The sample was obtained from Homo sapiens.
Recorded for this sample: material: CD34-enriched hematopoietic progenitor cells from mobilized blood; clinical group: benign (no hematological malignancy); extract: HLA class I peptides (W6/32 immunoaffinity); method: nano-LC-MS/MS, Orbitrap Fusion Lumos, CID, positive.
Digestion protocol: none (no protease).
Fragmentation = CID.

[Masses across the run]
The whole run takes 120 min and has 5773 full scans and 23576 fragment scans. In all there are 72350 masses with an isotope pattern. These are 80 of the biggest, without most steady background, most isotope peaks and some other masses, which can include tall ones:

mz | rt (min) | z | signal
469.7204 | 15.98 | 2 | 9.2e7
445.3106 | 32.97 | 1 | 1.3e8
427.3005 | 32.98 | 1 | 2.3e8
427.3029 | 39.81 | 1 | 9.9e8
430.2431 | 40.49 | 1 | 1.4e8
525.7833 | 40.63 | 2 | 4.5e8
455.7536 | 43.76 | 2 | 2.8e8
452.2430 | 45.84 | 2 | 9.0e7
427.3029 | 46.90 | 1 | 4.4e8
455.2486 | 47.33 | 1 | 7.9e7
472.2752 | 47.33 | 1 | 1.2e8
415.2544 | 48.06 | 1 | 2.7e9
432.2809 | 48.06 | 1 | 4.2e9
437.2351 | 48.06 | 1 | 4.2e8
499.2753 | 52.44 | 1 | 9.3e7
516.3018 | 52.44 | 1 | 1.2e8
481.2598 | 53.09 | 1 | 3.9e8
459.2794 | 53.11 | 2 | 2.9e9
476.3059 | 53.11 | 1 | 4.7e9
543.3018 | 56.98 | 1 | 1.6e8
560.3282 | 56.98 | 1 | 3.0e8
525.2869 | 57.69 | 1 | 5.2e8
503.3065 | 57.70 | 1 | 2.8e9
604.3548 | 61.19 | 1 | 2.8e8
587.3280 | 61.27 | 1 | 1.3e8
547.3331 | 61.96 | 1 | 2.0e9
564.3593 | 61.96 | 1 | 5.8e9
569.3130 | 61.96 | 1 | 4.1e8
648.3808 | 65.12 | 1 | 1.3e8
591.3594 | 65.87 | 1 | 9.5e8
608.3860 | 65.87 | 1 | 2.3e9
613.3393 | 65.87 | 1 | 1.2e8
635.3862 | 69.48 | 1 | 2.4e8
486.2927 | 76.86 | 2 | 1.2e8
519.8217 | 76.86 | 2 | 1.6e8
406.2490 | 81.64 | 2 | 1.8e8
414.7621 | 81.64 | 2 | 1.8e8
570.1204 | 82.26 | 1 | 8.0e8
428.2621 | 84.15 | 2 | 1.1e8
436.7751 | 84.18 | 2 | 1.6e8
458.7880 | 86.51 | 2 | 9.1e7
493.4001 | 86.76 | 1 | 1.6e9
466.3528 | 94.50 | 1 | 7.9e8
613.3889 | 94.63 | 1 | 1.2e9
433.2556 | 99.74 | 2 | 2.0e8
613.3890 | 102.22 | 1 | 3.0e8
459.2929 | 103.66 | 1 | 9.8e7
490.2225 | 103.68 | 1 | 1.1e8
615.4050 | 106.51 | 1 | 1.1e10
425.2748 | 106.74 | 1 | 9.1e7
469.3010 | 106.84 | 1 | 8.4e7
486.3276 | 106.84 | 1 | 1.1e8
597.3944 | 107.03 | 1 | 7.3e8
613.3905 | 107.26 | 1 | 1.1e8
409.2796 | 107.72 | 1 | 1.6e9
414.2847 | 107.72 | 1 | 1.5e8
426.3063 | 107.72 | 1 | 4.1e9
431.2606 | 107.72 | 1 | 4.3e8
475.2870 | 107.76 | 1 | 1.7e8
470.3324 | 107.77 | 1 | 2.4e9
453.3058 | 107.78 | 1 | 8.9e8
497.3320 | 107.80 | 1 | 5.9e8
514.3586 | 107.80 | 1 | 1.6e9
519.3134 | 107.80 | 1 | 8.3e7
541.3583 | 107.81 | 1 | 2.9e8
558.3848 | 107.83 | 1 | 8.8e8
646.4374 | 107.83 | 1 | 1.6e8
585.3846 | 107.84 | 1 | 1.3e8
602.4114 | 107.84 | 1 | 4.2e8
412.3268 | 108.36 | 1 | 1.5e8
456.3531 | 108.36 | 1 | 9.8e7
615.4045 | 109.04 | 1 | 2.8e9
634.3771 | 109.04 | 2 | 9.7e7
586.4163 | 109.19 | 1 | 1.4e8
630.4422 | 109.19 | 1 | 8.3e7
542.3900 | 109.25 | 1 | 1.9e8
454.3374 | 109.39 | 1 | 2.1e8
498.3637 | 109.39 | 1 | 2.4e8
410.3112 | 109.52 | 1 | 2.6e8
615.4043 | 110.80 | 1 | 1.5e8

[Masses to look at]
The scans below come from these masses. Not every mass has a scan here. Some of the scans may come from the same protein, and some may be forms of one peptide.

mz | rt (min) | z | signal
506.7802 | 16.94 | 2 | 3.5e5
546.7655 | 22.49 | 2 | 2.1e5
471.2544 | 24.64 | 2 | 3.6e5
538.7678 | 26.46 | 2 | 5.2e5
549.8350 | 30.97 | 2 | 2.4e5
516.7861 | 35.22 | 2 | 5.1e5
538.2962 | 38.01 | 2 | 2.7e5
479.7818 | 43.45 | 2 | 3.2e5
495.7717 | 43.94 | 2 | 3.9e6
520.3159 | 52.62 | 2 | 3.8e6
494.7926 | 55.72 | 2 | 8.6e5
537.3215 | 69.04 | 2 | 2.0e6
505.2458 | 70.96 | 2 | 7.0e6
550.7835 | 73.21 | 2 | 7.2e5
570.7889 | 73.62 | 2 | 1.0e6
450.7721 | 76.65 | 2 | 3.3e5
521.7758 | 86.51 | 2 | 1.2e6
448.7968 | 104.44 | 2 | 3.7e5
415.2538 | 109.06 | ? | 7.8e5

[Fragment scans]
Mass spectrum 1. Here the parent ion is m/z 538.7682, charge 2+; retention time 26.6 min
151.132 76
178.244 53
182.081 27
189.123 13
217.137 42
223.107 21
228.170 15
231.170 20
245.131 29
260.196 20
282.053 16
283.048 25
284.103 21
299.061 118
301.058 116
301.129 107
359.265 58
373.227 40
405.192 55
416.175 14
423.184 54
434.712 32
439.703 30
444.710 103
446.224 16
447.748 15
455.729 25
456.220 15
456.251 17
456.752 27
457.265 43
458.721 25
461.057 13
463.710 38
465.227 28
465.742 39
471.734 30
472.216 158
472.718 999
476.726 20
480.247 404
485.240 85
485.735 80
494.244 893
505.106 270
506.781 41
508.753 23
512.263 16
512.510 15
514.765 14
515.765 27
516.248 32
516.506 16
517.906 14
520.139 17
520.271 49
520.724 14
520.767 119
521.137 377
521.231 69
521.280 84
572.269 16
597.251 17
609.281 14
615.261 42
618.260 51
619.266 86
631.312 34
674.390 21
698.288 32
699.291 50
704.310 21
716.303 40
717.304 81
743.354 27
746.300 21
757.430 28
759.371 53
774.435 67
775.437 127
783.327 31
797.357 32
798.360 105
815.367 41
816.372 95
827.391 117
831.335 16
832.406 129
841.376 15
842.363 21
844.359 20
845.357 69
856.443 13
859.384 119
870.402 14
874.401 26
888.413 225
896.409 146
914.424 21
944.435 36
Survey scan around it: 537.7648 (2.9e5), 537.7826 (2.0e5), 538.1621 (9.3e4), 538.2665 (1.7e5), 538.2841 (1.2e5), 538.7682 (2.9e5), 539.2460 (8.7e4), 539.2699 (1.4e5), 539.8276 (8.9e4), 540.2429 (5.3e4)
Peak labels: y_2 at 189.123, y_4 at 446.224, y_6 at 704.310, y_7 at 832.406, b_2 at 245.131, b_3 at 373.227, b_5 at 631.312, b_6 at 759.371, b_7 at 888.413, b_7++ at 444.710, b_8++ at 494.244, b_4-NH3 at 485.240, b_7-H2O at 870.402, b_8-NH3++ at 485.735, a_2 at 217.137
Call: MLKEEQEVA (near certain)
Looks chimeric with: YHTNAEVKL (2+, m/z 537.78): y_2 at 260.196, b_2 at 301.129, y_3 at 359.265, b_6 at 716.303, y_7 at 774.435, b_7 at 815.367

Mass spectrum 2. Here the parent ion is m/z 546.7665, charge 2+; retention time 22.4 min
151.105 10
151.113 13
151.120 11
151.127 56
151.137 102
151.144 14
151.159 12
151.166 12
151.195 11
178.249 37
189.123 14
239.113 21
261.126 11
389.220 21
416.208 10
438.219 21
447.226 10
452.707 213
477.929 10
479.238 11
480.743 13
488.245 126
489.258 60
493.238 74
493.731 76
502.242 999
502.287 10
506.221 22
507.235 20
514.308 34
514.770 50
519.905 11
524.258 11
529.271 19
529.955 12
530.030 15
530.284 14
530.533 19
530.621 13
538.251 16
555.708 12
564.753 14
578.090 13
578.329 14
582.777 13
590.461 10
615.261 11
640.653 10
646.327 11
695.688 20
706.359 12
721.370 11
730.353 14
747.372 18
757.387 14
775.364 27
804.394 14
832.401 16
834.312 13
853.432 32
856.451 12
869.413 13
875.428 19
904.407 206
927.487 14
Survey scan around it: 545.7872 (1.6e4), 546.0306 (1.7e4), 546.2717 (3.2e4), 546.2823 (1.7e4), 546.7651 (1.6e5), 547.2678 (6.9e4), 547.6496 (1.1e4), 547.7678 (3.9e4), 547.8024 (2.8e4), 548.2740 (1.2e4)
Against scan 1, the neutral mass is about 16.00 Da heavier. Recurring here: scan 1's y_2 and y_7. Moved by the same mass, divided by the ion's charge: that scan's b_2 to 261.126, b_3 to 389.220, b_6 to 775.364, b_7 to 904.407, b_7++ to 452.707.
Peak labels: y_2 at 189.123, y_7 at 832.401, b_2 at 261.126, b_3 at 389.220, b_6 at 775.364, b_7 at 904.407, b_7++ at 452.707, b_8++ at 502.242, b_8-H2O++ at 493.238, b_8-NH3++ at 493.731, a_6 at 747.372, prec-NH3++ at 538.251
Call: M[Oxidation]LKEEQEVA (very likely)

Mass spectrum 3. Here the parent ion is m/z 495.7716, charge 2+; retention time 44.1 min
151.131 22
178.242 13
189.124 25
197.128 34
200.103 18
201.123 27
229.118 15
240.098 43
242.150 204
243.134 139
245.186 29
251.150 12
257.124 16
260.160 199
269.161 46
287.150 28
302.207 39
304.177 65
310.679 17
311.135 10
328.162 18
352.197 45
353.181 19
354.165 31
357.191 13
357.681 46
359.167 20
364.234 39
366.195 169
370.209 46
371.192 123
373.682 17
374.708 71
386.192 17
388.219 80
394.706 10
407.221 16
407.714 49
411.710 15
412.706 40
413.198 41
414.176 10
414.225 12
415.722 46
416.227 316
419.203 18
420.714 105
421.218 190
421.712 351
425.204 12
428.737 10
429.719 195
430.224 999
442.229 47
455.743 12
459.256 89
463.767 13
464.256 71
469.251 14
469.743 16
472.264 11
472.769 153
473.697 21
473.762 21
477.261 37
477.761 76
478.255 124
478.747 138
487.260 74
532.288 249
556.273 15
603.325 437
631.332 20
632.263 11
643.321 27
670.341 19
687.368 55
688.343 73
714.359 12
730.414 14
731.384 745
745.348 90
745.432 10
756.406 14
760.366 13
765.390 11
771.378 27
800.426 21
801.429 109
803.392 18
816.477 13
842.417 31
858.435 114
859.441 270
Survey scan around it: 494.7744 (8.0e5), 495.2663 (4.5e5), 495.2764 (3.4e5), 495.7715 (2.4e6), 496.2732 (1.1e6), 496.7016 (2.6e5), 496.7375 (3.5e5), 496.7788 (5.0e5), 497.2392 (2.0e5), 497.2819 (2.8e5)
Peak labels: y_2 at 260.160, y_3 at 388.219, y_4 at 459.256, y_6 at 687.368, b_2 at 304.177, b_3 at 419.203, b_4 at 532.288, b_5 at 603.325, b_6 at 731.384, b_6++ at 366.195, b_7 at 859.441, b_7++ at 430.224, y_2-H2O at 242.150, y_2-NH3 at 243.134, y_3-H2O at 370.209, y_3-NH3 at 371.192, y_4-NH3 at 442.229, y_6-NH3 at 670.341, b_2-NH3 at 287.150, b_6-NH3 at 714.359, b_6-H2O++ at 357.191, b_6-NH3++ at 357.681, b_7-NH3 at 842.417, b_7-H2O++ at 421.218, b_7-NH3++ at 421.712, prec-NH3++ at 487.260, int. AQ at 200.103, int. DI-CO at 201.123, int. DI at 229.118, int. QQ at 257.124, int. AQQ at 328.162
Call: FRDIAQQL (near certain)

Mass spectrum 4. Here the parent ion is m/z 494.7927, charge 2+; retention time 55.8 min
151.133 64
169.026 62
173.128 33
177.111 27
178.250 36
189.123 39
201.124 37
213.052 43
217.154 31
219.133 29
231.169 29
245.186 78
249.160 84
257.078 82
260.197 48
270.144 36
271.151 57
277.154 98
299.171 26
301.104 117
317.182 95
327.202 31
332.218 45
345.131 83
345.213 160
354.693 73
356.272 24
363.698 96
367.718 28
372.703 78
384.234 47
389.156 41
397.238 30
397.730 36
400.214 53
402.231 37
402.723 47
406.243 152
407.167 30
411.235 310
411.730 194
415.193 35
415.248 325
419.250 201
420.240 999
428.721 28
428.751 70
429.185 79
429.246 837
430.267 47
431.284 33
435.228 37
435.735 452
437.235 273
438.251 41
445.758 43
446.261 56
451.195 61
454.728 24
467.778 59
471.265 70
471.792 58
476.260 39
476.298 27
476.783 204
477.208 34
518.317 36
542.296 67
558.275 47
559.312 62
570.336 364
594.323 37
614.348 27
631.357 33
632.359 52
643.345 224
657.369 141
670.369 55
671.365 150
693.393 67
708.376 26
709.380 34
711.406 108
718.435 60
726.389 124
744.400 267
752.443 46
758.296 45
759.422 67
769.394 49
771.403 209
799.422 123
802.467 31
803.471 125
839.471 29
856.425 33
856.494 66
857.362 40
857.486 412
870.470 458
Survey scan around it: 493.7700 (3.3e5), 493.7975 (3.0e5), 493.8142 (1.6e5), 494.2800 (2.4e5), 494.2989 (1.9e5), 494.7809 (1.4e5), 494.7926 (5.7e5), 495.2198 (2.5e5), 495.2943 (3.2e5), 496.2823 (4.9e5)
Peak labels: y_2 at 245.186, y_3 at 332.218, y_4 at 419.250, y_5 at 518.317, y_7 at 718.435, b_2 at 271.151, b_3 at 384.234, b_4 at 471.265, b_5 at 570.336, b_6 at 657.369, b_7 at 744.400, b_7++ at 372.703, b_8 at 857.486, b_8++ at 429.246, b_7-H2O at 726.389, b_7-H2O++ at 363.698, b_8-H2O at 839.471, b_8-H2O++ at 420.240
Call: NRLSVSSLL (near certain)

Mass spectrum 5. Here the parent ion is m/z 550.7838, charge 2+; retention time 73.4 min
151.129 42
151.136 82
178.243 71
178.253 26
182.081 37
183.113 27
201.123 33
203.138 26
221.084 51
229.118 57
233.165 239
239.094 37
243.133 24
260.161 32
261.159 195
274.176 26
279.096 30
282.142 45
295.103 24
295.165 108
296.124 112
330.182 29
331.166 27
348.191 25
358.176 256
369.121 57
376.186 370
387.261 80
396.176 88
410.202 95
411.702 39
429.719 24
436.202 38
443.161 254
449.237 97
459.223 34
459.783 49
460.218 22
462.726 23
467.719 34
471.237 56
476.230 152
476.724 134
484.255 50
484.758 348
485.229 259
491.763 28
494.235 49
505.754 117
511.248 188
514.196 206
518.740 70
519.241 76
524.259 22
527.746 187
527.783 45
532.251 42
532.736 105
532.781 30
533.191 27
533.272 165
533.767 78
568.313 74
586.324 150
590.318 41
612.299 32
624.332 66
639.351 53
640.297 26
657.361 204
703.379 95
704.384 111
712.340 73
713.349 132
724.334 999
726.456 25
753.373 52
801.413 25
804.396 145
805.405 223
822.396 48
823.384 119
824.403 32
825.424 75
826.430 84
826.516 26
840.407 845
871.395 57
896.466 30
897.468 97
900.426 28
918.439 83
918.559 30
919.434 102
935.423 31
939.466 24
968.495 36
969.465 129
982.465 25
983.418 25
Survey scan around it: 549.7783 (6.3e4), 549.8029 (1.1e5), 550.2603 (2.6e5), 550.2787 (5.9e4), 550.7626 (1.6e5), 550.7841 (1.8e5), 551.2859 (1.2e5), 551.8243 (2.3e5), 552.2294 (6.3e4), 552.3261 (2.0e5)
Peak labels: y_2 at 261.159, y_4 at 511.248, y_5 at 640.297, b_2 at 201.123, b_3 at 348.191, b_5 at 590.318, b_6 at 753.373, b_7 at 840.407, b_8 at 968.495, b_8++ at 484.758, y_3-NH3 at 331.166, b_2-H2O at 183.113, b_3-H2O at 330.182, b_7-H2O at 822.396
Call: SLFLEYSKN (likely); or FISYSSLGNI (long shot)
Different peptides fit this precursor.
Looks chimeric with: EVFPLAM[Oxidation]NY (2+, m/z 550.26): y_1 at 182.081, b_2 at 229.118, y_2 at 296.124, b_3 at 376.186, y_3 at 443.161, y_4 at 514.196, b_5 at 586.324, b_6 at 657.361, y_6 at 724.334, b_7 at 804.396, y_7 at 871.395, b_8 at 918.439

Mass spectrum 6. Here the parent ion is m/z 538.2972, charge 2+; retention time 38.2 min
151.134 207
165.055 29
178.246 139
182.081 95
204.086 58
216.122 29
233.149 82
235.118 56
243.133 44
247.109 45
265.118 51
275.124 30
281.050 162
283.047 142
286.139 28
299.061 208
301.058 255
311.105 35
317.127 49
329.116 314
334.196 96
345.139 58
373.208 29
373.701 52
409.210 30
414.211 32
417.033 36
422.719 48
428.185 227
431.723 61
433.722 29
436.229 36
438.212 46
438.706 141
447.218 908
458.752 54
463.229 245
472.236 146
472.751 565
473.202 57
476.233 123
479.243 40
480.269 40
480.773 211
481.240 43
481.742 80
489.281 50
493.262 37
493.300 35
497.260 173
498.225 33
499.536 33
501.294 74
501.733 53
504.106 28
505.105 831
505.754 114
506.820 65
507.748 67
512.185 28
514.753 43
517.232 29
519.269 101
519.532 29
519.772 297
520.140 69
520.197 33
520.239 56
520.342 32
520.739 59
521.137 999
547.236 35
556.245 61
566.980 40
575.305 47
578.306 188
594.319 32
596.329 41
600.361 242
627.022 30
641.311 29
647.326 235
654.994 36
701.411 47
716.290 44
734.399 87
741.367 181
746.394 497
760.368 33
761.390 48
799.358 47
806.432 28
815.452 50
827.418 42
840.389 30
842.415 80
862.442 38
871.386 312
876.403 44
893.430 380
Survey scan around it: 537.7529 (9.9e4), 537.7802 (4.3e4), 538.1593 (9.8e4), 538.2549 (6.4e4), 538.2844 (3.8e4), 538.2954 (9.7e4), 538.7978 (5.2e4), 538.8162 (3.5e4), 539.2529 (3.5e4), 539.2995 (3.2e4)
Peak labels: y_4 at 476.233, y_5 at 575.305, b_2 at 275.124, b_4 at 501.294, b_5 at 600.361, b_6 at 701.411, b_7 at 815.452, b_8++ at 472.751, y_2-H2O at 243.133
Call: HHLLVTNEL (very likely)
Looks chimeric with: HPNGLQVM[Oxidation]Y (2+, m/z 537.75): y_1 at 182.081, b_2 at 235.118, y_2 at 329.116, y_3 at 428.185, b_5 at 519.269, y_4 at 556.245, b_6 at 647.326, b_7 at 746.394, y_7 at 840.389, b_8 at 893.430

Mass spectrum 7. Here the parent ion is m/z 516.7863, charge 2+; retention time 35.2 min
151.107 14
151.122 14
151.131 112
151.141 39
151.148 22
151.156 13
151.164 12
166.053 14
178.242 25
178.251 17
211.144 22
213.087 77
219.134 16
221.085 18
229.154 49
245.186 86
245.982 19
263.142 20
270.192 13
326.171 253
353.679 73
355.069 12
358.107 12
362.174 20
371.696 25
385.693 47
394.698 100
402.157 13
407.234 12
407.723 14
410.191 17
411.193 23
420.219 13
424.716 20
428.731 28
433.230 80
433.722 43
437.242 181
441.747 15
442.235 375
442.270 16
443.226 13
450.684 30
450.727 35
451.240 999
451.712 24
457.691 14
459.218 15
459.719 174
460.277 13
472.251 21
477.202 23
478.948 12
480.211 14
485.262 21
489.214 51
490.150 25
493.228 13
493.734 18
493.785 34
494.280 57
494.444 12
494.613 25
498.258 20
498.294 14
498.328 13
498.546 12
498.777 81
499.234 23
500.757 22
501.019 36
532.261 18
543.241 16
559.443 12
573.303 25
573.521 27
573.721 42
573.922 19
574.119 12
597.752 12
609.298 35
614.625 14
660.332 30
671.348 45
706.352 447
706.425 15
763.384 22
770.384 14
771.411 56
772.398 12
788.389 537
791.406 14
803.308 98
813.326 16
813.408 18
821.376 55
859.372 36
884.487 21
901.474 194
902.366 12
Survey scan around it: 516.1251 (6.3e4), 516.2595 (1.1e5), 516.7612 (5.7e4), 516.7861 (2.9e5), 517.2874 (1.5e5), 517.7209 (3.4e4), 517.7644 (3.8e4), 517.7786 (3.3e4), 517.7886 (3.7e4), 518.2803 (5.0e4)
Peak labels: y_2 at 245.186, y_4 at 460.277, y_7 at 763.384, b_2 at 270.192, b_4 at 472.251, b_5 at 573.303, b_6 at 660.332, b_7 at 788.389, b_7++ at 394.698, b_8 at 901.474, b_8++ at 451.240, y_4-H2O at 442.270, b_7-H2O at 770.384, b_7-H2O++ at 385.693, b_8-H2O++ at 442.235
Call: IRSDTSQIL (near certain)

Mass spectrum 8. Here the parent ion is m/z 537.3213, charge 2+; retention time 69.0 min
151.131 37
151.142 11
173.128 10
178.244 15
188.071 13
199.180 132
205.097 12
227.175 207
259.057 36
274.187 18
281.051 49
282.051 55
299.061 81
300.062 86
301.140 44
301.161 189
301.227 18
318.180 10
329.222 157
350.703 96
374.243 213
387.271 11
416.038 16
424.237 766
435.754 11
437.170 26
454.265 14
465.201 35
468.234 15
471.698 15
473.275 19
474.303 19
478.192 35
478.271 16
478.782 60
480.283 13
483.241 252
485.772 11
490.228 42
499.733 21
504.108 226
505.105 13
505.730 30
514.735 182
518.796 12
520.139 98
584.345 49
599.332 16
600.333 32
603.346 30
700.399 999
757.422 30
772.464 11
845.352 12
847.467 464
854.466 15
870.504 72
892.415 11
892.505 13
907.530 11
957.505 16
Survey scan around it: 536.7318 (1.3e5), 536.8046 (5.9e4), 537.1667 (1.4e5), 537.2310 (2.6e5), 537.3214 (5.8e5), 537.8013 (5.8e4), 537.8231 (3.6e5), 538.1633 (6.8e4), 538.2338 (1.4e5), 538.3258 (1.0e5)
Peak labels: y_2 at 274.187, y_3 at 387.271, y_4 at 474.303, y_5 at 603.346, y_6 at 700.399, y_6++ at 350.703, y_7 at 847.467, y_7++ at 424.237, b_2 at 227.175, b_3 at 374.243, b_5 at 600.333, b_8++ at 478.782, a_2 at 199.180
Call: LLFPESIRV (near certain)

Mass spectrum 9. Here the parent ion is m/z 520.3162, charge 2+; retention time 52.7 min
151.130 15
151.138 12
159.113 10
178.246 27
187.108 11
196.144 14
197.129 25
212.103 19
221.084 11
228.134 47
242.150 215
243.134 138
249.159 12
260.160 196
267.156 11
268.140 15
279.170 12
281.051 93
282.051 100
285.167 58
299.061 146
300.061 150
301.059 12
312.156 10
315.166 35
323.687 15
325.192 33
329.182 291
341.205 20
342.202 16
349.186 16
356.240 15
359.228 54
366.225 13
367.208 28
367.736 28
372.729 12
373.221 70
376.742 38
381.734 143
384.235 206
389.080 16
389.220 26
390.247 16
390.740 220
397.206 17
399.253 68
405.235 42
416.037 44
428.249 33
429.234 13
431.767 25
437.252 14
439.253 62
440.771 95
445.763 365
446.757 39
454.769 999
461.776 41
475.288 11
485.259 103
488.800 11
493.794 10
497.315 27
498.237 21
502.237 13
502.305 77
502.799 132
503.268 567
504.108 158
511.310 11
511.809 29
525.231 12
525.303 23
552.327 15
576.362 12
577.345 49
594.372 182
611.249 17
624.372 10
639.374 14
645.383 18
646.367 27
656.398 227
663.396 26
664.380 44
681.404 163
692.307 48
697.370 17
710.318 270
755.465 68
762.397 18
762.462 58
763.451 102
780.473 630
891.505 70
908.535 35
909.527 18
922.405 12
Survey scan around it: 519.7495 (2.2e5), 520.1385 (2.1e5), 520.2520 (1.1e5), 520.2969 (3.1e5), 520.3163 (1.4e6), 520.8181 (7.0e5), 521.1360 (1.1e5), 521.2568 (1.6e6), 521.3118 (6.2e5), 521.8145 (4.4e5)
Peak labels: y_2 at 260.160, y_3 at 359.228, y_6 at 656.398, y_7 at 755.465, b_2 at 285.167, b_3 at 384.235, b_5 at 594.372, b_6 at 681.404, b_6++ at 341.205, b_7 at 780.473, b_7++ at 390.740, b_8 at 908.535, b_8++ at 454.769, y_2-H2O at 242.150, y_2-NH3 at 243.134, y_3-NH3 at 342.202, y_4-H2O at 428.249, y_4-NH3 at 429.234, y_6-NH3 at 639.374, b_2-H2O at 267.156, b_2-NH3 at 268.140, b_3-H2O at 366.225, b_3-NH3 at 367.208, b_5-H2O at 576.362, b_5-NH3 at 577.345, b_6-H2O at 663.396, b_6-NH3 at 664.380, b_7-H2O at 762.462, b_7-NH3 at 763.451, b_7-H2O++ at 381.734, b_8-NH3 at 891.505, b_8-H2O++ at 445.763, a_3 at 356.240, prec-H2O++ at 511.310, int. SV-CO at 159.113, int. SV at 187.108, int. VP at 197.129, int. VQ at 228.134, int. SVQ at 315.166, int. PLSVQ at 525.303
Call: QRVPLSVQL (near certain)

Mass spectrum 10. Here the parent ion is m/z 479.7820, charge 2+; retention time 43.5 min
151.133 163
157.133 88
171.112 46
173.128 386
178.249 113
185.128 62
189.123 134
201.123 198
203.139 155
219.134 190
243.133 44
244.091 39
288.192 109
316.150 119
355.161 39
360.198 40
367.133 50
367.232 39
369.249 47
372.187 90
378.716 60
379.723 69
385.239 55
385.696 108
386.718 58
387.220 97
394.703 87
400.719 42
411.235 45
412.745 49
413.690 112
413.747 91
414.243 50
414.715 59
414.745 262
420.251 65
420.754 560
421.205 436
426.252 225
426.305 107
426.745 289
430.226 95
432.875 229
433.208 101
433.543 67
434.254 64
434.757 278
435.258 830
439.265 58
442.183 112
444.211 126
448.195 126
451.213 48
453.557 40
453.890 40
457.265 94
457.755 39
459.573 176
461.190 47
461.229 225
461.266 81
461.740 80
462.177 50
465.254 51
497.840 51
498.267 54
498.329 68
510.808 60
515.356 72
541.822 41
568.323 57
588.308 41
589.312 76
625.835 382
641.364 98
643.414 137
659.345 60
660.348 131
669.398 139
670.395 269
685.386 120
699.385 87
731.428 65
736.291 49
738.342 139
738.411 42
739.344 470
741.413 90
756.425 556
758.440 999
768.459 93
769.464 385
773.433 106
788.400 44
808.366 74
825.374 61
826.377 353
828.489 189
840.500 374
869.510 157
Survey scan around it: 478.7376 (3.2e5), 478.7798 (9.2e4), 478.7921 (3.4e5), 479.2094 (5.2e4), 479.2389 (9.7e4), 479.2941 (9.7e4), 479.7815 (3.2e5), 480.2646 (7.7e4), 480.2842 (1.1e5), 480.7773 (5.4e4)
Peak labels: y_2 at 203.139, y_5 at 515.356, y_6 at 643.414, y_7 at 758.440, y_7++ at 379.723, b_2 at 201.123, b_3 at 316.150, b_4 at 444.211, b_6 at 685.386, b_7 at 756.425, b_7++ at 378.716, b_8 at 869.510, b_8++ at 435.258, y_2-H2O at 185.128, y_4-H2O at 369.249, y_5-NH3 at 498.329, y_7-NH3 at 741.413, b_7-H2O at 738.411, b_8-H2O++ at 426.252, b_8-NH3++ at 426.745, a_2 at 173.128, int. DQK at 372.187, int. KLAL at 426.305
Call: SLDQKLALA (near certain)

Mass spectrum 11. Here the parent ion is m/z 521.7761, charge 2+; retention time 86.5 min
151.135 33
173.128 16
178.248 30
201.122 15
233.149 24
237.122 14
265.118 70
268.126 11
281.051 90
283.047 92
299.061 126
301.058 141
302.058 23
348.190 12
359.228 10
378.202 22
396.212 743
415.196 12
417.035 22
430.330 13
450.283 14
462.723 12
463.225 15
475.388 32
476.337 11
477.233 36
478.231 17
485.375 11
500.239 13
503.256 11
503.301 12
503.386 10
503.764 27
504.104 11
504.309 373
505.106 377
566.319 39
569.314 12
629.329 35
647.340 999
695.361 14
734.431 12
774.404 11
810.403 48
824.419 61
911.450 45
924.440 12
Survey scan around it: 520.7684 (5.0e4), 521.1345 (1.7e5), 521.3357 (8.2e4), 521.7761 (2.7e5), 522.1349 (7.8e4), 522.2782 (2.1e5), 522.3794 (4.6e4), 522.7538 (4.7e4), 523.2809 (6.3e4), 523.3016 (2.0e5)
Peak labels: y_2 at 233.149, y_3 at 396.212, y_5 at 566.319, y_6 at 695.361, b_2 at 201.122, b_3 at 348.190, b_4 at 477.233, b_6 at 647.340, b_7 at 810.403, b_8 at 911.450, y_3-H2O at 378.202, y_7-H2O at 824.419, b_6-H2O at 629.329, a_2 at 173.128, int. YT-CO at 237.122, int. YT at 265.118
Call: SLFEGIYTI (toss-up); or SLFEAVYTL (toss-up)
Different peptides fit this precursor.

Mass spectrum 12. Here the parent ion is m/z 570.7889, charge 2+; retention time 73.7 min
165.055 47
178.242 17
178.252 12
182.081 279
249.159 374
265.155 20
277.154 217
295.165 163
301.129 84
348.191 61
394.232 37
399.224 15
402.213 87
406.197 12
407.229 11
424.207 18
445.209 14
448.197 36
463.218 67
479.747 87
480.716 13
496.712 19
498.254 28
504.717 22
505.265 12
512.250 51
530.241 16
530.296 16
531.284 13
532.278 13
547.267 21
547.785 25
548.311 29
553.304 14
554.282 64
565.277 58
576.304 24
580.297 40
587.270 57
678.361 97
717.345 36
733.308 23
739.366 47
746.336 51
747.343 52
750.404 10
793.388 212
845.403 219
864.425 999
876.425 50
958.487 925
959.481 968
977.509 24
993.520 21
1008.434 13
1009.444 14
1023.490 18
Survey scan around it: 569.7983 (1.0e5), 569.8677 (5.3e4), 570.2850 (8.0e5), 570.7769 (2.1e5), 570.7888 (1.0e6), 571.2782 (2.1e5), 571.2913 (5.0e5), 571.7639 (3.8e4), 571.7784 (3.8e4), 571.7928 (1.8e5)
Peak labels: y_2 at 265.155, y_3 at 402.213, y_4 at 565.277, y_5 at 678.361, y_6 at 793.388, y_7 at 864.425, y_8 at 977.509, b_2 at 277.154, b_3 at 348.191, b_4 at 463.218, b_5 at 576.304, b_6 at 739.366, b_7 at 876.425, b_8 at 1023.490, b_8++ at 512.250, y_4-H2O at 547.267, b_4-H2O at 445.209, a_2 at 249.159, a_5 at 548.311, int. YH at 301.129, int. YHF at 448.197
Call: YLADLYHFV (near certain)

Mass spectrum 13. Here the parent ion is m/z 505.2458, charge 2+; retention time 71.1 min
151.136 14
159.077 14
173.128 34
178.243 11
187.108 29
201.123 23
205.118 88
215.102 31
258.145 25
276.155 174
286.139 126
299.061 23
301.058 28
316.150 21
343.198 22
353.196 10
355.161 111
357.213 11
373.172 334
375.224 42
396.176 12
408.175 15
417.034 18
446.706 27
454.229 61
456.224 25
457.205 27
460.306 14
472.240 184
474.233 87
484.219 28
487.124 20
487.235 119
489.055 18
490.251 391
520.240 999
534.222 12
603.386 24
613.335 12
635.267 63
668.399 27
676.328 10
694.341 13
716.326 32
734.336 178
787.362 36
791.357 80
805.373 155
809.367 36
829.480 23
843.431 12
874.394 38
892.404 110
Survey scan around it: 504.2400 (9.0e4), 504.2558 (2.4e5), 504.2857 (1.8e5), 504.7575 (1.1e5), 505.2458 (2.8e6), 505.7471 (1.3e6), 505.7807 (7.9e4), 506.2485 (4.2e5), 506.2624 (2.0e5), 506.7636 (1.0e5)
Peak labels: y_2 at 205.118, y_3 at 276.155, y_4 at 375.224, y_5 at 490.251, y_7 at 694.341, y_8 at 809.367, b_2 at 201.123, b_3 at 316.150, b_4 at 373.172, b_5 at 520.240, b_6 at 635.267, b_7 at 734.336, b_8 at 805.373, b_9 at 892.404, y_2-H2O at 187.108, y_3-H2O at 258.145, y_4-H2O at 357.213, y_5-H2O at 472.240, y_7-H2O at 676.328, y_8-H2O at 791.357, b_4-H2O at 355.161, b_7-H2O at 716.326, b_8-H2O at 787.362, b_9-H2O at 874.394, a_2 at 173.128, int. AS at 159.077, int. DV at 215.102, int. LDG at 286.139
Call: SLDGFDVASV (near certain)

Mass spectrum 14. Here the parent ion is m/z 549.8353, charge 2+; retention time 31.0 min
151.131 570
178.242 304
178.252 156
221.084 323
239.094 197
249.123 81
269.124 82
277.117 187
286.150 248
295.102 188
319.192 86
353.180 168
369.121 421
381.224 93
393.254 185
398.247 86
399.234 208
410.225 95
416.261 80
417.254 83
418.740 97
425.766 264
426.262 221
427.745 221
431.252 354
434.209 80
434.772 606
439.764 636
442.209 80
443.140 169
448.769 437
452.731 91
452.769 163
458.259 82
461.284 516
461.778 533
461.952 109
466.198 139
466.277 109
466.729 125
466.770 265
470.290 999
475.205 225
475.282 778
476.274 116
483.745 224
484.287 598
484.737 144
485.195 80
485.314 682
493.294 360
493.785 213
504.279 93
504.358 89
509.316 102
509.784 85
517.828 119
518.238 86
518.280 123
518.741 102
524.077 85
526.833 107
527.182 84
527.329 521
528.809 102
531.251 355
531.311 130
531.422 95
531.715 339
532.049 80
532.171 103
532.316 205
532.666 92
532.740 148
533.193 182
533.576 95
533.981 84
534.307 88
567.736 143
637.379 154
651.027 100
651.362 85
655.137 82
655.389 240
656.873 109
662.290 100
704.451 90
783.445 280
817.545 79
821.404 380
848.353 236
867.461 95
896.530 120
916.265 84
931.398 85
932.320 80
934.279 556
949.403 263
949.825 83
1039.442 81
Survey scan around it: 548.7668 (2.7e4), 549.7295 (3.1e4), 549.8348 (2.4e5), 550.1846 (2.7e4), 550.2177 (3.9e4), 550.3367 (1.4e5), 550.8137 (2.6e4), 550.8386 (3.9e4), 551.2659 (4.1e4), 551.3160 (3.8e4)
Peak labels: y_8++ at 485.314, b_2 at 286.150, b_3 at 399.234, b_4 at 527.329, b_5 at 655.389, b_6 at 783.445, b_7 at 896.530, b_7++ at 448.769, b_8++ at 484.287, b_2-NH3 at 269.124, b_3-H2O at 381.224, b_4-H2O at 509.316, b_5-H2O at 637.379, b_5-H2O++ at 319.192, b_7-H2O++ at 439.764, b_8-H2O++ at 475.282
Call: ERIKQQIAL (near certain)

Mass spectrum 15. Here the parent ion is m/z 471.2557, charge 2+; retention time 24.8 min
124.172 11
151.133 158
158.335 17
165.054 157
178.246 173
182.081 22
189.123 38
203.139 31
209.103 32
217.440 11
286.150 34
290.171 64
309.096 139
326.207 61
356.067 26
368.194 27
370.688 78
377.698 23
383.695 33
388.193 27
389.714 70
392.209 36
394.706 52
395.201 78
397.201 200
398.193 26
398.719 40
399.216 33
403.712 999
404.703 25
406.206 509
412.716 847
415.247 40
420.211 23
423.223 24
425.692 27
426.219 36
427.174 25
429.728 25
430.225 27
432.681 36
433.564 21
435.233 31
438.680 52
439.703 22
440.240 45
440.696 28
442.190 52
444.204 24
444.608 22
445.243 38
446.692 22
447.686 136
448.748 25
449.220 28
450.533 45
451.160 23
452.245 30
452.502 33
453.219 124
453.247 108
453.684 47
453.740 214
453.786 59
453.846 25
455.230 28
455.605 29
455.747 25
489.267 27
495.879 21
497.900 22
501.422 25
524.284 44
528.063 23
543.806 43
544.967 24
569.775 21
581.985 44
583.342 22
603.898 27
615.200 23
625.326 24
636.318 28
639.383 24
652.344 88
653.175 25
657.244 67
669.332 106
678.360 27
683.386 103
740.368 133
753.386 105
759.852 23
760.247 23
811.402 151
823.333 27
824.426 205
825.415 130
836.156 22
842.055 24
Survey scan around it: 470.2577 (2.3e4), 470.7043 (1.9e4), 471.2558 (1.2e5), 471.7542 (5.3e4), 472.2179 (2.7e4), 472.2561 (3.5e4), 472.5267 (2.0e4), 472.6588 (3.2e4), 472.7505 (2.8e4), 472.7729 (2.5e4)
Peak labels: y_2 at 189.123, y_3 at 290.171, y_5 at 489.267, b_4 at 453.247, b_5 at 524.284, b_6 at 652.344, b_7 at 753.386, b_8 at 824.426, b_8++ at 412.716, b_4-H2O at 435.233, b_7-H2O++ at 368.194, b_8-H2O++ at 403.712
Call: THITAQTAV (near certain)

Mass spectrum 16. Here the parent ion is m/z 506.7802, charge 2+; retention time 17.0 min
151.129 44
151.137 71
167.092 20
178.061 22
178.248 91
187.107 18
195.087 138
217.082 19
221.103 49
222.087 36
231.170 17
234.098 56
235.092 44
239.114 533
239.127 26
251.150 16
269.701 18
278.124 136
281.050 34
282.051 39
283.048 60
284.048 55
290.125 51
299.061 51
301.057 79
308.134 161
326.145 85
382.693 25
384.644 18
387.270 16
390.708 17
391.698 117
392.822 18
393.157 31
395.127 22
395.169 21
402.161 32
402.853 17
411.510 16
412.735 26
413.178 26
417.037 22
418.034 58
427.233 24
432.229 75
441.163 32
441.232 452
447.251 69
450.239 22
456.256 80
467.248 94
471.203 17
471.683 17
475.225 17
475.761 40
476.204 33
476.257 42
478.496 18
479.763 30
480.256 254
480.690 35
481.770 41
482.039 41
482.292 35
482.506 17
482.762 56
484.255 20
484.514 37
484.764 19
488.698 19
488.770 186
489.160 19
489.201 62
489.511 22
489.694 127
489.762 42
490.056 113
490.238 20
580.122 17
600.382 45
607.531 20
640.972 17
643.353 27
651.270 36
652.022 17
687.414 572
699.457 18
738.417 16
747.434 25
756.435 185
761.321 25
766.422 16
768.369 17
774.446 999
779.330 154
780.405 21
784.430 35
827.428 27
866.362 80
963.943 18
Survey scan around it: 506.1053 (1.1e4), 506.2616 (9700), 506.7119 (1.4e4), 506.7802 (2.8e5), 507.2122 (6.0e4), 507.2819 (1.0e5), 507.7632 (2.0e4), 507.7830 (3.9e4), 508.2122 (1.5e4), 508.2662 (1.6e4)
Peak labels: y_2 at 231.170, y_3 at 387.270, y_5 at 600.382, y_6 at 687.414, y_7 at 774.446, y_8++ at 456.256, b_2 at 239.114, b_3 at 326.145, b_4 at 413.178, b_7++ at 391.698, b_8++ at 441.232, y_7-H2O at 756.435, y_8-H2O++ at 447.251, b_2-H2O at 221.103, b_3-H2O at 308.134, b_4-H2O at 395.169, b_7-H2O++ at 382.693, b_8-H2O++ at 432.229, int. SV at 187.107
Call: THSSVNRVL (near certain)

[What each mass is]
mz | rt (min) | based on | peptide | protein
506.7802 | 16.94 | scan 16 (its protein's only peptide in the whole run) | THSSVNRVL | AMBRA1 (rests on one peptide)
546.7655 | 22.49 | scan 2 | M[Oxidation]LKEEQEVA | IFITM2
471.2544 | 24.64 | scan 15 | THITAQTAV | AHCYL1 (or a close relative)
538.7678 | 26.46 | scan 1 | MLKEEQEVA | IFITM2
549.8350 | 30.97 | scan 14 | ERIKQQIAL | UBXN4
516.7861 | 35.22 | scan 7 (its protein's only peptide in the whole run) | IRSDTSQIL | BCAS4 (rests on one peptide)
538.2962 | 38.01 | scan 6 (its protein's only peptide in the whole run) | HHLLVTNEL | QTRT2 (rests on one peptide)
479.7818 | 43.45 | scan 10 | SLDQKLALA | PUM2
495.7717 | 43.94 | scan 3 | FRDIAQQL | PLIN3
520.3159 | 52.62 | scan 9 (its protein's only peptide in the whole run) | QRVPLSVQL | RBCK1 (rests on one peptide)
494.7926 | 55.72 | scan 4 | NRLSVSSLL | HECTD1
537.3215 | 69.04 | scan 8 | LLFPESIRV | TBC1D9B
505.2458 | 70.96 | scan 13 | SLDGFDVASV | PLIN3
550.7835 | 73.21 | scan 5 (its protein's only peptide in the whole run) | SLFLEYSKN (uncertain) | AMPD3, if the peptide is right (rests on one peptide)
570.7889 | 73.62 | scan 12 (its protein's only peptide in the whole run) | YLADLYHFV | BARGIN (or a close relative) (rests on one peptide)
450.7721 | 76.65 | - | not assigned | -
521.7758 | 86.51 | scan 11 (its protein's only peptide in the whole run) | SLFEGIYTI (uncertain) | FLT3, if the peptide is right (rests on one peptide)
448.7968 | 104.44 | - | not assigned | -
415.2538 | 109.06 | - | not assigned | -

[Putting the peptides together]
- Scans 3 and 13: 2 peptides of Perilipin-3 (PLIN3, O60664). These scans cover residues 217-226 and 330-337 of its 434 residues.